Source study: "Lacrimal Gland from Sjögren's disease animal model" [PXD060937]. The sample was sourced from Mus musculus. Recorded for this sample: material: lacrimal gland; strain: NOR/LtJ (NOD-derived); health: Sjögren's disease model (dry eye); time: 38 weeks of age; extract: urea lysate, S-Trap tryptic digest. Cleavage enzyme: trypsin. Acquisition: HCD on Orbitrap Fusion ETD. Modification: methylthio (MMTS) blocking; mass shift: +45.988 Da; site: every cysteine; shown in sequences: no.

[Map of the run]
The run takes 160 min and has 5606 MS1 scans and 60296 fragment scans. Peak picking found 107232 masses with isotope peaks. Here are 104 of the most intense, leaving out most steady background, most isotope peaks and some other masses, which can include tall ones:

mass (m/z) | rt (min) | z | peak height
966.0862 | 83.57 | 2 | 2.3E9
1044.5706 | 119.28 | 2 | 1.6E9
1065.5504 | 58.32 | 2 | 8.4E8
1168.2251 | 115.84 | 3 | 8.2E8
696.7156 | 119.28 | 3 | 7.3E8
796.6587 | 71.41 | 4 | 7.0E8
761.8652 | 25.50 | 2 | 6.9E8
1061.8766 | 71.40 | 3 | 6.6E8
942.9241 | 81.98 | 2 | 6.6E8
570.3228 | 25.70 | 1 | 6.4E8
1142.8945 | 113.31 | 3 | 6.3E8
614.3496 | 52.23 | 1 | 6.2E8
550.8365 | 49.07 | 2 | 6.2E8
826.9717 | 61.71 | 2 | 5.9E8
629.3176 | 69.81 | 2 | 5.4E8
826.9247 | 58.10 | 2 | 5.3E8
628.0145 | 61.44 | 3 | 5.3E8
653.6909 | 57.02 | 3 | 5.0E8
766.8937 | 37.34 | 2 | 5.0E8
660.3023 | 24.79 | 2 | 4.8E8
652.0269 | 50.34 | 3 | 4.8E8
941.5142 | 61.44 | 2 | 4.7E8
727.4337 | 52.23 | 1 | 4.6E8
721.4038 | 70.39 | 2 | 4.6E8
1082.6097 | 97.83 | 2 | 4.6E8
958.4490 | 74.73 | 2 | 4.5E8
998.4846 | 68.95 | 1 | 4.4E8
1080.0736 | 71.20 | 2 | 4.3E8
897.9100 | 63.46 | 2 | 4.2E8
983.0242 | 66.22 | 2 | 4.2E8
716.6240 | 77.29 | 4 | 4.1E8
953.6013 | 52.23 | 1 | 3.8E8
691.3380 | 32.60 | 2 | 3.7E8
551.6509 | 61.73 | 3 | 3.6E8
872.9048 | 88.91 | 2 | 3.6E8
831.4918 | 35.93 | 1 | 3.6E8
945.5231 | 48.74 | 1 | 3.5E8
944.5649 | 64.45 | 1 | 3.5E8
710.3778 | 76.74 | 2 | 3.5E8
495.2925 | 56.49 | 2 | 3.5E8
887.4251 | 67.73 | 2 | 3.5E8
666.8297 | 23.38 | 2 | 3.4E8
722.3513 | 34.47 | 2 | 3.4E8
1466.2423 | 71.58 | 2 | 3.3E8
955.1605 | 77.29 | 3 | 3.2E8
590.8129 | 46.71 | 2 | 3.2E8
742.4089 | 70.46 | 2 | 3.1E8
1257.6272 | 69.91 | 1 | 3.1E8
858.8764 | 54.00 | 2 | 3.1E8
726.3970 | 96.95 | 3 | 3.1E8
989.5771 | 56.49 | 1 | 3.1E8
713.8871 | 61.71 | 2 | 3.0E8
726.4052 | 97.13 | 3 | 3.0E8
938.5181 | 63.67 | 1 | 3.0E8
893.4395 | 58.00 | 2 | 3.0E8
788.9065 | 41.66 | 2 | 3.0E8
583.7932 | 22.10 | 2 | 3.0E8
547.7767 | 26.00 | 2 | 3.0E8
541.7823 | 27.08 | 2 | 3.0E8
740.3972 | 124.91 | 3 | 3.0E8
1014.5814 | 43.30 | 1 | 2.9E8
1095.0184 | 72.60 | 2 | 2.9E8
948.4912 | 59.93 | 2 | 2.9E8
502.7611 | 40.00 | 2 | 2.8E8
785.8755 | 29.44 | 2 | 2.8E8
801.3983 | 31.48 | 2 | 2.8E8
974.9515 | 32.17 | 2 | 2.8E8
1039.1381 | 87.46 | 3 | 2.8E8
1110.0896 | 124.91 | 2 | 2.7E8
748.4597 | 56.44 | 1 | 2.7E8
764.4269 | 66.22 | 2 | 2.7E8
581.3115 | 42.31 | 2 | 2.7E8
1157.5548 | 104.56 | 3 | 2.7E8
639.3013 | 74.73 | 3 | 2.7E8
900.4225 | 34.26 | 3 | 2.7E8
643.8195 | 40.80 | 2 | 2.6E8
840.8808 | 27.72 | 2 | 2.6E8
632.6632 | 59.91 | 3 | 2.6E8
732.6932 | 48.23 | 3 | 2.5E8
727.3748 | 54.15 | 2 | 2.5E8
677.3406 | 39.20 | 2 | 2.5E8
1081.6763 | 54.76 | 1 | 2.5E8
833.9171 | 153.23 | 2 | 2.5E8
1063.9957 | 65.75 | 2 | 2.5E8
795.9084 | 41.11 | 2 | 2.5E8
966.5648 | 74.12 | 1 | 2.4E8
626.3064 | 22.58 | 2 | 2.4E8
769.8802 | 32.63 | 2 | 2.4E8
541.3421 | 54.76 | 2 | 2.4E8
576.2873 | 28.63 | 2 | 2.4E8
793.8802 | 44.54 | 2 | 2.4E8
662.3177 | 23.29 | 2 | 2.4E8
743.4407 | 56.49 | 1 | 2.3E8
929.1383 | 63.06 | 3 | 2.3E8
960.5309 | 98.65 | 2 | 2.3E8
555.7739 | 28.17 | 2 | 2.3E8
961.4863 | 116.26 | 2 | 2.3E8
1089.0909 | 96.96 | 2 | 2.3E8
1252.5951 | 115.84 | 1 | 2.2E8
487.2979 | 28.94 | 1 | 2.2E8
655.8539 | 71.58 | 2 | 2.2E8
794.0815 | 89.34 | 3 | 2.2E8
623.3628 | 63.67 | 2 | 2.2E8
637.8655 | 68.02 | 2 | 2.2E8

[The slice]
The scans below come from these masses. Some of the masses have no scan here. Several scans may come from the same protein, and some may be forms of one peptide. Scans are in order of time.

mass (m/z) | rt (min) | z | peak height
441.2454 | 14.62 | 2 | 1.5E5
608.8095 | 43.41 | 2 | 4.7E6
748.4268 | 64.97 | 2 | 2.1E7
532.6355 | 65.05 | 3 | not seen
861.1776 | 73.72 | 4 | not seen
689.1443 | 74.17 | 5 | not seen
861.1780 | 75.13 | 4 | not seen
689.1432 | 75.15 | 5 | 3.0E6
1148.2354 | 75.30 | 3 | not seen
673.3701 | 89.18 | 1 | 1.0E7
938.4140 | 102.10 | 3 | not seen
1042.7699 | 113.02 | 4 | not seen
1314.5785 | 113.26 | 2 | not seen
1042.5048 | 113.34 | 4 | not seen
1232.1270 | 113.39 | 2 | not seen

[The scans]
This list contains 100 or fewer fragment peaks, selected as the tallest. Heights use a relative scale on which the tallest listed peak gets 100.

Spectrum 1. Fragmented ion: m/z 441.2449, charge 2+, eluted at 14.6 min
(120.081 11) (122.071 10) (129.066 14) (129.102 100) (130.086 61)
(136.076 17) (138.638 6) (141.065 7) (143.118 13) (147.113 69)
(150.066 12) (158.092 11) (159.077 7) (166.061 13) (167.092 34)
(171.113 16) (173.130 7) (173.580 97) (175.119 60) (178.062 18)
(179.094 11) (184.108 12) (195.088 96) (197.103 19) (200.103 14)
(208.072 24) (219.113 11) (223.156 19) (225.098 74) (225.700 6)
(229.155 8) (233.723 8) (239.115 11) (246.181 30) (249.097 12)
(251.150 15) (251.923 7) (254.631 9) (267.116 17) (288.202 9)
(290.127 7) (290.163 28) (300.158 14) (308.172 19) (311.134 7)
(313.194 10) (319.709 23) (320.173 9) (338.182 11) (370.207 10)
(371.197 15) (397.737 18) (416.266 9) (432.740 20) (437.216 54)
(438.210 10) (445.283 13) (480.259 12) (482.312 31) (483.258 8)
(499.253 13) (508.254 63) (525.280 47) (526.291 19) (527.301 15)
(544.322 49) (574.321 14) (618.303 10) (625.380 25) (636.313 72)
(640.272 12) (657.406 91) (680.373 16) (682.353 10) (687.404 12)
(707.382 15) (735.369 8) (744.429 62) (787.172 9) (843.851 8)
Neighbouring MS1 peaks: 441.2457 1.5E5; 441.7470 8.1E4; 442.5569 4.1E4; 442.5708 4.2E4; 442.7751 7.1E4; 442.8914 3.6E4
Annotation: 129.102: y1-H2O | 195.088: b2 | 636.313: b6 | 147.113: y1 | 508.254: b5 | 744.429: y7 | 130.086: y1-NH3 | 437.216: b4 | 167.092: a2 | 246.181: y2 | 290.163: b3-H2O | 432.740: precursor-NH3++ | 308.172: b3 | 371.197: int GLEA | 707.382: a7 | 574.321: y5 | 300.158: int GLE | 445.283: y4 | 687.404: y6 | 480.259: a5 | 219.113: b4++ | 618.303: b6-H2O | 254.631: b5++ | 735.369: b7 | 229.155: y2-NH3
Putative IDs:
* HGLEAQVK	99%
Protein: Cingulin (Cgn, P59242)

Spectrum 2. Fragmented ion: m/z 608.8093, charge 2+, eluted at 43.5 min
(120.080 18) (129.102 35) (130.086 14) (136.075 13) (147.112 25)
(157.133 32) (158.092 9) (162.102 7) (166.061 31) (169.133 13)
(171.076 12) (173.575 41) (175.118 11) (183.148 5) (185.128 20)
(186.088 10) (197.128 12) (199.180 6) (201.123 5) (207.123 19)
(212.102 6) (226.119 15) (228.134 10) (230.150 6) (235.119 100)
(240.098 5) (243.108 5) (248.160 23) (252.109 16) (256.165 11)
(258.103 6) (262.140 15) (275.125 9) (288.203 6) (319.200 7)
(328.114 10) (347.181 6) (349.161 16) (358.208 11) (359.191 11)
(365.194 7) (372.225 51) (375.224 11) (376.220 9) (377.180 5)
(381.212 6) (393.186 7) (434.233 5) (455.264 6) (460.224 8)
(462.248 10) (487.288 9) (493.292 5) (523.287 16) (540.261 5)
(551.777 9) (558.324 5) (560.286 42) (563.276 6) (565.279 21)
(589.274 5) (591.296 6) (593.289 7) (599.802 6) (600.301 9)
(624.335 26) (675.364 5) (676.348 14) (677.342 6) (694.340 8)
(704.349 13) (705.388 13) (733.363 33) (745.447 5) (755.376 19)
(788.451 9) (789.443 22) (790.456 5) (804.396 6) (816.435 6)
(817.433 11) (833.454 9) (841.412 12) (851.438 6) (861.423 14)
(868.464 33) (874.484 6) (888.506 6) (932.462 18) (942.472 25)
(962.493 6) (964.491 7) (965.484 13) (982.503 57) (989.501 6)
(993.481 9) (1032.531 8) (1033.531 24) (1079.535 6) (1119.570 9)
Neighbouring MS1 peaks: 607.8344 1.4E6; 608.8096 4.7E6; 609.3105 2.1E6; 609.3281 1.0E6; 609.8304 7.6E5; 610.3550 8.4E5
Annotation: 235.119: b2 | 982.503: y8 | 560.286: y9++ | 129.102: y1-H2O | 868.464: y7 | 624.335: y5 | 147.112: y1 | 248.160: y2 | 207.123: a2 | 755.376: y6 | 120.080: F immonium | 523.287: y4 | 349.161: b3 | 130.086: y1-NH3 | 965.484: y8-NH3 | 841.412: b7 | 359.191: y3-NH3 | 358.208: y3-H2O | 462.248: b4 | 600.301: precursor-NH3++ | 551.777: y9-NH3++ | 376.220: y3 | 1119.570: y9 | 460.224: int NLMT | 694.340: b6 | 365.194: int HNL | 593.289: b5 | 964.491: y8-H2O | 851.438: y7-NH3 | 230.150: y2-H2O | 599.802: precursor-H2O++ | 377.180: int TFQ
Putative IDs:
* PHNLMTFQTK	99%
Protein: Translocating chain-associated membrane protein 1 (Tram1, Q91V04)

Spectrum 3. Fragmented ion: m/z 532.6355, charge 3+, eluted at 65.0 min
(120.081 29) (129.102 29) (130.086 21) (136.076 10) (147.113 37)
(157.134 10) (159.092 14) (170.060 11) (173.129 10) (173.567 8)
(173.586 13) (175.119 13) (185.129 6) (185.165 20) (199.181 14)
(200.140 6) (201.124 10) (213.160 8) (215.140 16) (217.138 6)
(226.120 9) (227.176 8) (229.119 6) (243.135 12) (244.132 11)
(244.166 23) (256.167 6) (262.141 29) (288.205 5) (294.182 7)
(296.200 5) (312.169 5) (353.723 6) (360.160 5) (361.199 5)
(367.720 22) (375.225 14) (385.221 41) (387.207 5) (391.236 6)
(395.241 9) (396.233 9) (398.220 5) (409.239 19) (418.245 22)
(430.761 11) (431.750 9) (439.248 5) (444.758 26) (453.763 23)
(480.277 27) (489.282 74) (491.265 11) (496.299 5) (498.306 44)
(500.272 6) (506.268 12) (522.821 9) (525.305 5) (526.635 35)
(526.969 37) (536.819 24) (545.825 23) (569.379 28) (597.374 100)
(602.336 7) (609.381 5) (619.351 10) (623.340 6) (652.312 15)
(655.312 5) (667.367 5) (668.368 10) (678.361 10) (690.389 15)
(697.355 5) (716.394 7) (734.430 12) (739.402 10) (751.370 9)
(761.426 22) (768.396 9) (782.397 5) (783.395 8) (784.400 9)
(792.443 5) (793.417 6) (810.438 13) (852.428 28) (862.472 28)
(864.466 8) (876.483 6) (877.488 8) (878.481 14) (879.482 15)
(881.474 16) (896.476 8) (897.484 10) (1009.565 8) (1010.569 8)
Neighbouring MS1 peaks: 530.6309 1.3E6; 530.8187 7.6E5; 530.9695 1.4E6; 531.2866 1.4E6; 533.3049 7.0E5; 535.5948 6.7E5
Annotation: 597.374: b5 | 489.282: b9++ | 498.306: b4 | 385.221: b3 | 526.969: precursor-H2O+++ iso1 | 147.113: y1 | 526.635: precursor-H2O+++ | 262.141: y2 | 129.102: y1-H2O | 569.379: a5 | 862.472: y8 | 480.277: b9-H2O++ | 444.758: b8-H2O++ | 536.819: b10-H2O++ | 453.763: b8++ | 545.825: b10++ | 761.426: y7 | 367.720: b6++ | 418.245: b7++ | 130.086: y1-NH3 | 185.165: int LV-CO | 409.239: b7-H2O++ | 690.389: y6 | 375.225: y3 | 506.268: y4 | 734.430: b6 | 244.132: y2-H2O | 491.265: y9-H2O++ | 157.134: int AL-CO | 619.351: y5 | 201.124: int LD-CO | 213.160: int LV | 602.336: b11-H2O++ | 716.394: b13-H2O++ | 256.167: int AAL | 500.272: y9++ | 229.119: int LD | 185.129: int AL | 387.207: int AALM | 360.160: int MLD
Putative IDs:
* RLDLVHTAALMLDK	99%
Protein: U5 small nuclear ribonucleoprotein 200 kDa helicase (Snrnp200, Q6P4T2)

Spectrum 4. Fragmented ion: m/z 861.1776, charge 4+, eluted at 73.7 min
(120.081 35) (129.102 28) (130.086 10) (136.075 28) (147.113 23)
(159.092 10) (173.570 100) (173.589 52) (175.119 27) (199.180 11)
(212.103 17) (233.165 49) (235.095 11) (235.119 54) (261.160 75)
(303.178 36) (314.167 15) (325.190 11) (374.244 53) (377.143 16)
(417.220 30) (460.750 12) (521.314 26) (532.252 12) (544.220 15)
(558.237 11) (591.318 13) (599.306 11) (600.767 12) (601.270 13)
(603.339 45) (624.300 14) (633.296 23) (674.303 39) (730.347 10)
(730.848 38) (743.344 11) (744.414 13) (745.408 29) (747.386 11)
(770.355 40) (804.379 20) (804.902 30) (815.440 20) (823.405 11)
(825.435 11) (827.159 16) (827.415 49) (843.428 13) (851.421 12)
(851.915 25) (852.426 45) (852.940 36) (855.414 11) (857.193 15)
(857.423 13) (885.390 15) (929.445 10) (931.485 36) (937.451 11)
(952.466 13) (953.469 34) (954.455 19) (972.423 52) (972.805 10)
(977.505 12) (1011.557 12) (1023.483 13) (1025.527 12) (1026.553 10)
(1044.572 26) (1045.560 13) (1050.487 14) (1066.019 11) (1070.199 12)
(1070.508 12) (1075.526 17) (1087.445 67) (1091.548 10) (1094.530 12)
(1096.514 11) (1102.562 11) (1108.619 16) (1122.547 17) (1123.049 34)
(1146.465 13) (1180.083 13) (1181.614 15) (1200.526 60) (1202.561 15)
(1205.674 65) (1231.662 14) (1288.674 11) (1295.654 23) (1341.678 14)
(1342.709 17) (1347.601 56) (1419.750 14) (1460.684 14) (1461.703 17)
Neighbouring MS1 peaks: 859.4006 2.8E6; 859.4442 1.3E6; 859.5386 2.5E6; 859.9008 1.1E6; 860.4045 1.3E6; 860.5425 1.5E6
Annotation: 1205.674: y10 | 235.119: b2 | 603.339: y10++ | 730.848: b13++ | 120.081: F immonium | 953.469: b9-H2O | 1123.049: y18++ | 745.408: y12++ | 136.075: Y immonium | 129.102: y1-H2O | 147.113: y1 | 954.455: b9-NH3 | 1342.709: y11 | 1108.619: y9 | 314.167: b3-H2O | 1341.678: y22++ | 1460.684: b13 | 1050.487: b18++ | 857.423: b8 | 1011.557: y8 | 1066.019: y17++ | 558.237: b5-NH3 | 325.190: int PNI | 743.344: b7-NH3 | 937.451: b24+++ | 130.086: y1-NH3
Putative IDs:
* HPPENGKPNILNCYVTQ[+0.9840]FHPPHIEIQMLK	65%
* HPPEN[+0.9840]GKPNILNCYVTQFHPPHIEIQMLK	10%
The peaks do not settle the modification site.
Protein: Beta-2-microglobulin (B2m, P01887), if the peptide is right

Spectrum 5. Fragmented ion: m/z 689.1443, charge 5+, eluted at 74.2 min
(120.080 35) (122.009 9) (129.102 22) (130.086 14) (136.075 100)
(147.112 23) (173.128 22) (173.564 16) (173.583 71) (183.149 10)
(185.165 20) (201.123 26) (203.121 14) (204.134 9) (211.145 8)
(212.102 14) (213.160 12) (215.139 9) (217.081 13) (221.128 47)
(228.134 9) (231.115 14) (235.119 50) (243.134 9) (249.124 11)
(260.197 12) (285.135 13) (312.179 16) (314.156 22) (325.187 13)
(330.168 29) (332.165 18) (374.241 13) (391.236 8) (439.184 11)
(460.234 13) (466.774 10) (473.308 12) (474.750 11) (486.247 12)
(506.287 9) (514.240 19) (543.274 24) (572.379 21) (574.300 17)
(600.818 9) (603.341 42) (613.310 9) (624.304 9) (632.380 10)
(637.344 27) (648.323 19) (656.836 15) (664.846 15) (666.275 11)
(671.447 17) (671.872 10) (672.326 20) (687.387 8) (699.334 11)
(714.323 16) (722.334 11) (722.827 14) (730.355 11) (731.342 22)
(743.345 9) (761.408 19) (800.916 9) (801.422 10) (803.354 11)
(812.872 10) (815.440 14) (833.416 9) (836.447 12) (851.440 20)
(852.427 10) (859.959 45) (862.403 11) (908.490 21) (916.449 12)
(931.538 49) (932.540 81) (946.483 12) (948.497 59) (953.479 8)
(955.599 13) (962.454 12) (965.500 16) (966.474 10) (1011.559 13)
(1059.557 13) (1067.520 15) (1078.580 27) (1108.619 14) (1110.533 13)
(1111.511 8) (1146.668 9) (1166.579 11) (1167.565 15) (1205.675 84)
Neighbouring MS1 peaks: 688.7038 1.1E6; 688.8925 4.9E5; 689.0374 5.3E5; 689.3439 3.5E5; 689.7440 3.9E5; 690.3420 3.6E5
Annotation: 136.075: Y immonium | 1205.675: y10 | 235.119: b2 | 859.959: y14++ | 603.341: y10++ | 120.080: F immonium | 543.274: b10++ | 147.112: y1 | 314.156: b3-H2O | 731.342: b13++ | 129.102: y1-H2O | 851.440: y14-NH3++ | 648.323: b12-NH3++ | 514.240: int TQFH | 332.165: b3 | 574.300: int PPHIE | 1067.520: b10-H2O | 1167.565: b20++ | 656.836: b12++ | 130.086: y1-NH3 | 722.827: b13-NH3++ | 231.115: b4++ | 1108.619: y9 | 325.187: int PNI | 1011.559: y8 | 260.197: y2 | 862.403: b15++ | 439.184: int PPEN[+0.9840] | 722.334: b13-H2O++ | 801.422: y13-NH3++ iso1 | 671.872: y11++ | 632.380: y5 | 812.872: b14++ | 800.916: y13-NH3++ | 506.287: y8++ | 624.304: int PPEN[+0.9840]GK | 743.345: b7-H2O | 687.387: int PPHIEI | 391.236: y3
Putative IDs:
* HPPEN[+0.9840]GKPNILNCYVTQFHPPHIEIQMLK	80%
* HPPENGKPN[+0.9840]ILNCYVTQFHPPHIEIQMLK	10%
The peaks do not settle the modification site.
Protein: Beta-2-microglobulin (B2m, P01887)

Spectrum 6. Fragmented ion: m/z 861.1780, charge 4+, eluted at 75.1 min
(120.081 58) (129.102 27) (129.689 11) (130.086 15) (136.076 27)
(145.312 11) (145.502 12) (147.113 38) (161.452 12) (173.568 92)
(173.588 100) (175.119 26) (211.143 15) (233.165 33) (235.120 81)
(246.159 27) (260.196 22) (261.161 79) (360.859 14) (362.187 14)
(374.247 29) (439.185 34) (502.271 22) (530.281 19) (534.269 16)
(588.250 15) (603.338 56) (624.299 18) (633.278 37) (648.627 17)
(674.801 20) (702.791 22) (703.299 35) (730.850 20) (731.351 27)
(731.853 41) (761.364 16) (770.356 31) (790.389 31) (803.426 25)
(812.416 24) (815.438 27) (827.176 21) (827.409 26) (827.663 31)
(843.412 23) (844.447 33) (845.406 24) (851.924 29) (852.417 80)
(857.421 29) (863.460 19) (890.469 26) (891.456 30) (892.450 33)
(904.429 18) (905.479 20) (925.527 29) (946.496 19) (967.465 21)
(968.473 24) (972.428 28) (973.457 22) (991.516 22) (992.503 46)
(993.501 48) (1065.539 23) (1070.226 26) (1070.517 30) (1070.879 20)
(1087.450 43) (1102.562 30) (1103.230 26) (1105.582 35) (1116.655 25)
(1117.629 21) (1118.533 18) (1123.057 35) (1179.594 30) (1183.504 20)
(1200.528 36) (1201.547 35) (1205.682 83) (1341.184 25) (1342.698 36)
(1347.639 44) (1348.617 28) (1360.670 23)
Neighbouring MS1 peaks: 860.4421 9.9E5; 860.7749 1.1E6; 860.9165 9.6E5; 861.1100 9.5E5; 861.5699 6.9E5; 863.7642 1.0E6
Annotation: 1205.682: y10 | 235.120: b2 | 120.081: F immonium | 603.338: y10++ | 731.853: b13++ iso1 | 147.113: y1 | 633.278: b6 | 136.076: Y immonium | 731.351: b13++ | 129.102: y1-H2O | 1341.184: y22++ | 1065.539: y17++ | 502.271: y4-NH3 | 260.196: y2 | 904.429: b16-NH3++ | 534.269: b10-H2O++ | 761.364: b7 | 130.086: y1-NH3
Putative IDs:
* HPPEN[+0.9840]GKPNILNCYVTQFHPPHIEIQMLK	45%
* HPPENGKPNILNCYVTQ[+0.9840]FHPPHIEIQMLK	5%
Protein: Beta-2-microglobulin (B2m, P01887), if the peptide is right

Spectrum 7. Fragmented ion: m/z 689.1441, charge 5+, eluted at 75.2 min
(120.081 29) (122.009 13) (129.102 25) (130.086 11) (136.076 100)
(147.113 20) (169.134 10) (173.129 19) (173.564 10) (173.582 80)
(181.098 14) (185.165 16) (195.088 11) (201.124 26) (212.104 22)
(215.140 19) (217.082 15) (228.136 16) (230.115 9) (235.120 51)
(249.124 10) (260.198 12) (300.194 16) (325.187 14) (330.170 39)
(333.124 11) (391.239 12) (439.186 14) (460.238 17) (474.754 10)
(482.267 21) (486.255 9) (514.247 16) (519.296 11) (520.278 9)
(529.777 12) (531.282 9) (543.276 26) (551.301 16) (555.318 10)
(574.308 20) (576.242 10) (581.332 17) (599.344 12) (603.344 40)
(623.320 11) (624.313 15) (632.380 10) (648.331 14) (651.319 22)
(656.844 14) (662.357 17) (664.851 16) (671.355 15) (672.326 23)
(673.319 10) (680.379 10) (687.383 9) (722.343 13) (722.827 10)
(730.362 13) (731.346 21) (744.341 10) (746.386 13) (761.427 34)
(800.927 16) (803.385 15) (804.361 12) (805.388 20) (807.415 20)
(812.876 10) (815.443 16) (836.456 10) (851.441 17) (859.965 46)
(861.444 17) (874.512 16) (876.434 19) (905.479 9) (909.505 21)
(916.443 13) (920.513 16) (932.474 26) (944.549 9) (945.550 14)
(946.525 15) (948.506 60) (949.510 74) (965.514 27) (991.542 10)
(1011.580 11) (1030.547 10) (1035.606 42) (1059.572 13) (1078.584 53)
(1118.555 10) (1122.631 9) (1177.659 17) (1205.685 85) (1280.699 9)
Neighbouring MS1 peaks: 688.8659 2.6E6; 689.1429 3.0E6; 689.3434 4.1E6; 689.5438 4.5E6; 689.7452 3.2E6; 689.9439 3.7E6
Annotation: 136.076: Y immonium | 1205.685: y10 | 235.120: b2 | 859.965: y14++ | 603.344: y10++ | 761.427: y6 | 120.081: F immonium | 543.276: b10++ | 129.102: y1-H2O | 731.346: b13++ | 909.505: y15++ | 147.113: y1 | 851.441: y14-NH3++ | 874.512: y7 | 800.927: y13-NH3++ | 514.247: int TQFH | 325.187: int PNI | 656.844: b12++ | 648.331: b12-NH3++ | 439.186: int PPEN[+0.9840] | 722.343: b13-H2O++ | 260.198: y2 | 804.361: b14-NH3++ | 391.239: y3 | 1011.580: y8 | 130.086: y1-NH3 | 519.296: y4 | 632.380: y5 | 744.341: b7-NH3 | 576.242: b5 | 812.876: b14++ | 722.827: b13-NH3++ | 687.383: int PPHIEI
Putative IDs:
* HPPEN[+0.9840]GKPNILNCYVTQFHPPHIEIQMLK	95%
Protein: Beta-2-microglobulin (B2m, P01887)

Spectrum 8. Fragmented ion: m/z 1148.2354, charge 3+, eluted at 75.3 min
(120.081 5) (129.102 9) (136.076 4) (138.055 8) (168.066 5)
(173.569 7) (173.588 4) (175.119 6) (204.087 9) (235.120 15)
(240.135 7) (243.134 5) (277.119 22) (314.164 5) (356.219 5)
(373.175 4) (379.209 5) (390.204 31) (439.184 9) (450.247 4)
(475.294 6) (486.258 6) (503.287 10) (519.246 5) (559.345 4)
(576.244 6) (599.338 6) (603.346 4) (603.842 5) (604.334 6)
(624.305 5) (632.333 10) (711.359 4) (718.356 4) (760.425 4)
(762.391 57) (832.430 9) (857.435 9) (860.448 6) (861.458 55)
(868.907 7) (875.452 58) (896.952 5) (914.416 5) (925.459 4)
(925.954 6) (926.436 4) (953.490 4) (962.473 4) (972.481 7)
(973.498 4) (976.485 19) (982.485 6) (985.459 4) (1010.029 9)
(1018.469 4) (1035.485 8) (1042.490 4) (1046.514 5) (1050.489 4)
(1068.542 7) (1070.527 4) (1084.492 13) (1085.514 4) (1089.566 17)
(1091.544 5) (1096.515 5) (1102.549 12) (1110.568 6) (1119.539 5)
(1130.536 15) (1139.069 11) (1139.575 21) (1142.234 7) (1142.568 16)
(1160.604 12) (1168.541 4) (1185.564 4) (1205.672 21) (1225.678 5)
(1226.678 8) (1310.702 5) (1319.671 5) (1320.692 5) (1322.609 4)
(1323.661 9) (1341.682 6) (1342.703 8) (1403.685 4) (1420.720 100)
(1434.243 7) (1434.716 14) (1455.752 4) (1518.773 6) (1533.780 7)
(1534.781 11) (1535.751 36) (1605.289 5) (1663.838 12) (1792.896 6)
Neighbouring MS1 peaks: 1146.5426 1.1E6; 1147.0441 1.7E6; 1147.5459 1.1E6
Annotation: none made
Putative IDs: unassigned

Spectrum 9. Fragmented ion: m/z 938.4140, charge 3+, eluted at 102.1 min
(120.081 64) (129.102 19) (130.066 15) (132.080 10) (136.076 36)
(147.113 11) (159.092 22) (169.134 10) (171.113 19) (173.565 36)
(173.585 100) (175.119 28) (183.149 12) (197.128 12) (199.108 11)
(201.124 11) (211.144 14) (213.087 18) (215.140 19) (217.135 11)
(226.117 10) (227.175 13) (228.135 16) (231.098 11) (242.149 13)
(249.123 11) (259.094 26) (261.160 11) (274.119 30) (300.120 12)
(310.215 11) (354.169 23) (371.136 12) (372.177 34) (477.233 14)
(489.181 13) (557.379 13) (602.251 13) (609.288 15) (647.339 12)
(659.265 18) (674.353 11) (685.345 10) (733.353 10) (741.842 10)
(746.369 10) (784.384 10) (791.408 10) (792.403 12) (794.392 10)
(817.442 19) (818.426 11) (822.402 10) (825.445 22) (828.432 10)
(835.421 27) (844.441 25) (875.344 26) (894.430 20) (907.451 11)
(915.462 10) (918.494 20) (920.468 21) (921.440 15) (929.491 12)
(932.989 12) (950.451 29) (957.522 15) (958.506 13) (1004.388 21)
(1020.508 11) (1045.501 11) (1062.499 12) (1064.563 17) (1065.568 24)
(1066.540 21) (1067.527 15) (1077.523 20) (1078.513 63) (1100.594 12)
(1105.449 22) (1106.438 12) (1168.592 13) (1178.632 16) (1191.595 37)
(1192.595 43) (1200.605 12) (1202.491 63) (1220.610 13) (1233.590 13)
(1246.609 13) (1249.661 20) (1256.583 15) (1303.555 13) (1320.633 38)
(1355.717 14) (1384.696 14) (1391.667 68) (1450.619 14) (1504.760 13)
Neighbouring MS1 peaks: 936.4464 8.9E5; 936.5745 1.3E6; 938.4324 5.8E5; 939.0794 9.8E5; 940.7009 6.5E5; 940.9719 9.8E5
Annotation: 120.081: F immonium | 1202.491: y10 | 136.076: Y immonium | 274.119: a2 | 175.119: y1 | 875.344: y7 | 159.092: W immonium | 1105.449: y9 | 1004.388: y8 | 659.265: y5 | 1256.583: y21++ | 1450.619: y12 | 1303.555: y11 | 371.136: b3-H2O | 907.451: b7-H2O
Putative IDs:
* DWSFYILAHTEFTPTETDTYACR	90%
Protein: Beta-2-microglobulin (B2m, P01887)

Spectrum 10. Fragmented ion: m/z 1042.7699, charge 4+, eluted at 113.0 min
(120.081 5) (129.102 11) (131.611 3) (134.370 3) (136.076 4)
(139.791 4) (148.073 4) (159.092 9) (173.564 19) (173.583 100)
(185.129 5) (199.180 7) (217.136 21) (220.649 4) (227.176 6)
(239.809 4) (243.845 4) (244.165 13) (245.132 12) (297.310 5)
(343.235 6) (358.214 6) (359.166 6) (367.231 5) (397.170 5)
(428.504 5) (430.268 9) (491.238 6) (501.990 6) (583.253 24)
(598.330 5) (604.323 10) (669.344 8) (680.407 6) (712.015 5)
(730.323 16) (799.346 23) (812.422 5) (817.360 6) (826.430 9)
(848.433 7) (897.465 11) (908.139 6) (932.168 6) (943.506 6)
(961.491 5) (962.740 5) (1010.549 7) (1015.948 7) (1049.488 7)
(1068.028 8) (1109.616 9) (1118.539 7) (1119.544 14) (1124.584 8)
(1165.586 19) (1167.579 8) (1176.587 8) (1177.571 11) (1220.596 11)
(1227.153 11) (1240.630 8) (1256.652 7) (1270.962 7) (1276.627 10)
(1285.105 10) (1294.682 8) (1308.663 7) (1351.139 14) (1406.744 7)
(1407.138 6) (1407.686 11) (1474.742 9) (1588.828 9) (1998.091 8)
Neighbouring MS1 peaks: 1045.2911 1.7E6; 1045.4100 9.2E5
Annotation: 1220.596: y21++ | 129.102: y1-H2O | 897.465: b8 | 1285.105: y22++ | 1474.742: y12 | 430.268: y4 | 826.430: b7 | 1124.584: b10 | 1240.630: y10 | 1068.028: y18++ | 1010.549: b9 | 199.180: a2 | 343.235: y3 | 227.176: b2 | 680.407: y6 | 598.330: b5 | 120.081: F immonium
Putative IDs:
* LIQQDIDALNTELMESSMTDMSILSFFEHFHISPVK picked at isotope +1	85%
Protein: Intermembrane lipid transfer protein VPS13C (Vps13c, Q8BX70)

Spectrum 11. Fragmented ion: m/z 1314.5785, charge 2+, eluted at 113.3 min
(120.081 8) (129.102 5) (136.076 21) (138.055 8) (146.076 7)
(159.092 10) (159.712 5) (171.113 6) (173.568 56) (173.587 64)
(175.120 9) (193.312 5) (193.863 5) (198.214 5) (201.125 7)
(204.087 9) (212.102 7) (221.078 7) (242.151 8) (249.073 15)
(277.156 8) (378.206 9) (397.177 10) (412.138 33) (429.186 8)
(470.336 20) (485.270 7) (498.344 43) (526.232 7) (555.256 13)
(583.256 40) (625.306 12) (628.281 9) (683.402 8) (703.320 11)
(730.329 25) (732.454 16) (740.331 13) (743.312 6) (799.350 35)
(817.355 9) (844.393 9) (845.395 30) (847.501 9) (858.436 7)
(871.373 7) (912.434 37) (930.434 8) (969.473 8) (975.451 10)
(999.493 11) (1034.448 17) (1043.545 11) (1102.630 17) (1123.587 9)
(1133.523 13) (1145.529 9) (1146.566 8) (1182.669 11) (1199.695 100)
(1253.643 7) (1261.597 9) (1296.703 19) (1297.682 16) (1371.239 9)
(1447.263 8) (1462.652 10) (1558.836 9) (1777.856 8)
Annotation: 412.138: b3 | 136.076: Y immonium | 1034.448: y7 | 249.073: b2 | 740.331: y5 | 1133.523: y8 | 625.306: y4 | 159.092: W immonium | 871.373: y6 | 221.078: a2 | 129.102: y1-H2O
Putative IDs:
* CVYITPMEALAEQVYMDWYEK	90%
Protein: U5 small nuclear ribonucleoprotein 200 kDa helicase (Snrnp200, Q6P4T2)

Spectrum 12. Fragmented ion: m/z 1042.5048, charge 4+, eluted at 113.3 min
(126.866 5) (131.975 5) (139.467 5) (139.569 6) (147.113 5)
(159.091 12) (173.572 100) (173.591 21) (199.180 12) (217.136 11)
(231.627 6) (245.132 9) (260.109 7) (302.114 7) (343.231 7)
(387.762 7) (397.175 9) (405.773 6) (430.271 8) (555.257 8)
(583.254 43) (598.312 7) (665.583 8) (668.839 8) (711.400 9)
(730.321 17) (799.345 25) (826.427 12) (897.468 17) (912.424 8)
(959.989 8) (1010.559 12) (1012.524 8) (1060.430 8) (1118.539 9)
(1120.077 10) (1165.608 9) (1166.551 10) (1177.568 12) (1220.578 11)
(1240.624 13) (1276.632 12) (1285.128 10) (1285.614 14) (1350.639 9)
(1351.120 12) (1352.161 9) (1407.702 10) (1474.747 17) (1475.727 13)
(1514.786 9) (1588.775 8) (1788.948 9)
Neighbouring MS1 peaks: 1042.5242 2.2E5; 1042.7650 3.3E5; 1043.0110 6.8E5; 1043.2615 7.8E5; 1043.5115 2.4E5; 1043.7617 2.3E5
Annotation: 1474.747: y12 | 897.468: b8 | 1240.624: y10 | 1010.559: b9 | 826.427: b7 | 199.180: a2 | 1220.578: y21++ | 1285.128: y22++ | 711.400: b6 | 1350.639: y23++ | 430.271: y4 | 959.989: y16++ | 343.231: y3 | 598.312: b5 | 147.113: y1
Putative IDs:
* LIQQDIDALNTELMESSMTDMSILSFFEHFHISPVK	90%
Protein: Intermembrane lipid transfer protein VPS13C (Vps13c, Q8BX70)

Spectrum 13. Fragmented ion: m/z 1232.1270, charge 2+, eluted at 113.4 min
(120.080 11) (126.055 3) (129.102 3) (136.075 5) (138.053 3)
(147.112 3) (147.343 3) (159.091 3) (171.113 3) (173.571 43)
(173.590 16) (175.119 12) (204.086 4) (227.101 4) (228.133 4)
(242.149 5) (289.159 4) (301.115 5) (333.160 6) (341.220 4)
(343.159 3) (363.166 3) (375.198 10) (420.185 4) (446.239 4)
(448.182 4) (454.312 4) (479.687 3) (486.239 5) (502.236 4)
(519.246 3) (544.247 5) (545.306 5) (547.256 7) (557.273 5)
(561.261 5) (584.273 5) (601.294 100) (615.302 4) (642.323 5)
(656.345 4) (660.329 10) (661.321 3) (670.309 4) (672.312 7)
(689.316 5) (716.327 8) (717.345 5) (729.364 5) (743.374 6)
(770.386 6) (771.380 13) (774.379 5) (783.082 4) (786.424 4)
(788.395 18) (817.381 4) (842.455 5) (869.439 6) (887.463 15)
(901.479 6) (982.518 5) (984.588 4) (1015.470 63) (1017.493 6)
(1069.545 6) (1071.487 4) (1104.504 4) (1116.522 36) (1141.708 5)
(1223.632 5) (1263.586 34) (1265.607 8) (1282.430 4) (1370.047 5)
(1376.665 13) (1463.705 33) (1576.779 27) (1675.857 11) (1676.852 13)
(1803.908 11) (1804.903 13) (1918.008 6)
Annotation: 601.294: y5 | 1015.470: y9 | 1116.522: y10 | 1263.586: y11 | 1463.705: y13 | 1576.779: y14 | 788.395: b8 | 887.463: b9 | 1804.903: y17 iso1 | 1376.665: y12 | 1676.852: y15 iso1 | 771.380: b8-NH3 | 175.119: y1 | 120.080: F immonium | 1675.857: y15 | 1803.908: y17 | 375.198: y3 | 660.329: b6 | 716.327: y6 | 547.256: b5 | 770.386: b8-H2O | 869.439: b9-H2O | 982.518: b10-H2O | 642.323: b6-H2O | 1223.632: precursor-NH3++ | 301.115: int DQG | 242.149: int LGA | 486.239: y4-H2O | 717.345: b7 | 584.273: y5-NH3 | 448.182: int DQGF | 341.220: int LGAV | 228.133: int GAV | 227.101: int PE | 817.381: y7 | 446.239: int QGFL | 343.159: b3 | 171.113: int LG
Putative IDs:
* VDQGFLGAVISLFTPTTDPEAER	99%
Protein: Intermembrane lipid transfer protein VPS13C (Vps13c, Q8BX70)

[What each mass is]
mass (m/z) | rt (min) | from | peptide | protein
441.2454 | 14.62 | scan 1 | HGLEAQVK | Cgn
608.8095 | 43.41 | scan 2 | PHNLMTFQTK | Tram1
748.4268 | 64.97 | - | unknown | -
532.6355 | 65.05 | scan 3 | RLDLVHTAALMLDK | Snrnp200
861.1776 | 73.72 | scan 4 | HPPENGKPNILNCYVTQ[+0.9840]FHPPHIEIQMLK (uncertain) | B2m, if the peptide is right
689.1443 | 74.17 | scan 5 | HPPEN[+0.9840]GKPNILNCYVTQFHPPHIEIQMLK (site uncertain) | B2m
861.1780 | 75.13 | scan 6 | HPPEN[+0.9840]GKPNILNCYVTQFHPPHIEIQMLK (only a guess) | B2m, if the peptide is right
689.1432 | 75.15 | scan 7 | HPPEN[+0.9840]GKPNILNCYVTQFHPPHIEIQMLK | B2m
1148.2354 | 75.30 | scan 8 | unknown | -
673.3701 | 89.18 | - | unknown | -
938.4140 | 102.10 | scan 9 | DWSFYILAHTEFTPTETDTYACR | B2m
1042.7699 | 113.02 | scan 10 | LIQQDIDALNTELMESSMTDMSILSFFEHFHISPVK picked at isotope +1 | Vps13c
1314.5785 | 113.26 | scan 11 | CVYITPMEALAEQVYMDWYEK | Snrnp200
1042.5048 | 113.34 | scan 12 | LIQQDIDALNTELMESSMTDMSILSFFEHFHISPVK | Vps13c
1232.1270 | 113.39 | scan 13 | VDQGFLGAVISLFTPTTDPEAER | Vps13c

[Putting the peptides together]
- Scans 3 and 11: 2 peptides of U5 small nuclear ribonucleoprotein 200 kDa helicase (Snrnp200, Q6P4T2). These scans cover residues 953-966 and 1376-1396 of its 2136 residues.
- Scans 5, 7 and 9: 2 peptides of Beta-2-microglobulin (B2m, P01887). These scans cover residues 33-61 and 79-101 of its 119 residues. Scans 4 and 6 may belong here too.
- Scans 10, 12 and 13: 2 peptides of Intermembrane lipid transfer protein VPS13C (Vps13c, Q8BX70). These scans cover residues 3267-3289 and 3294-3329 of its 3748 residues.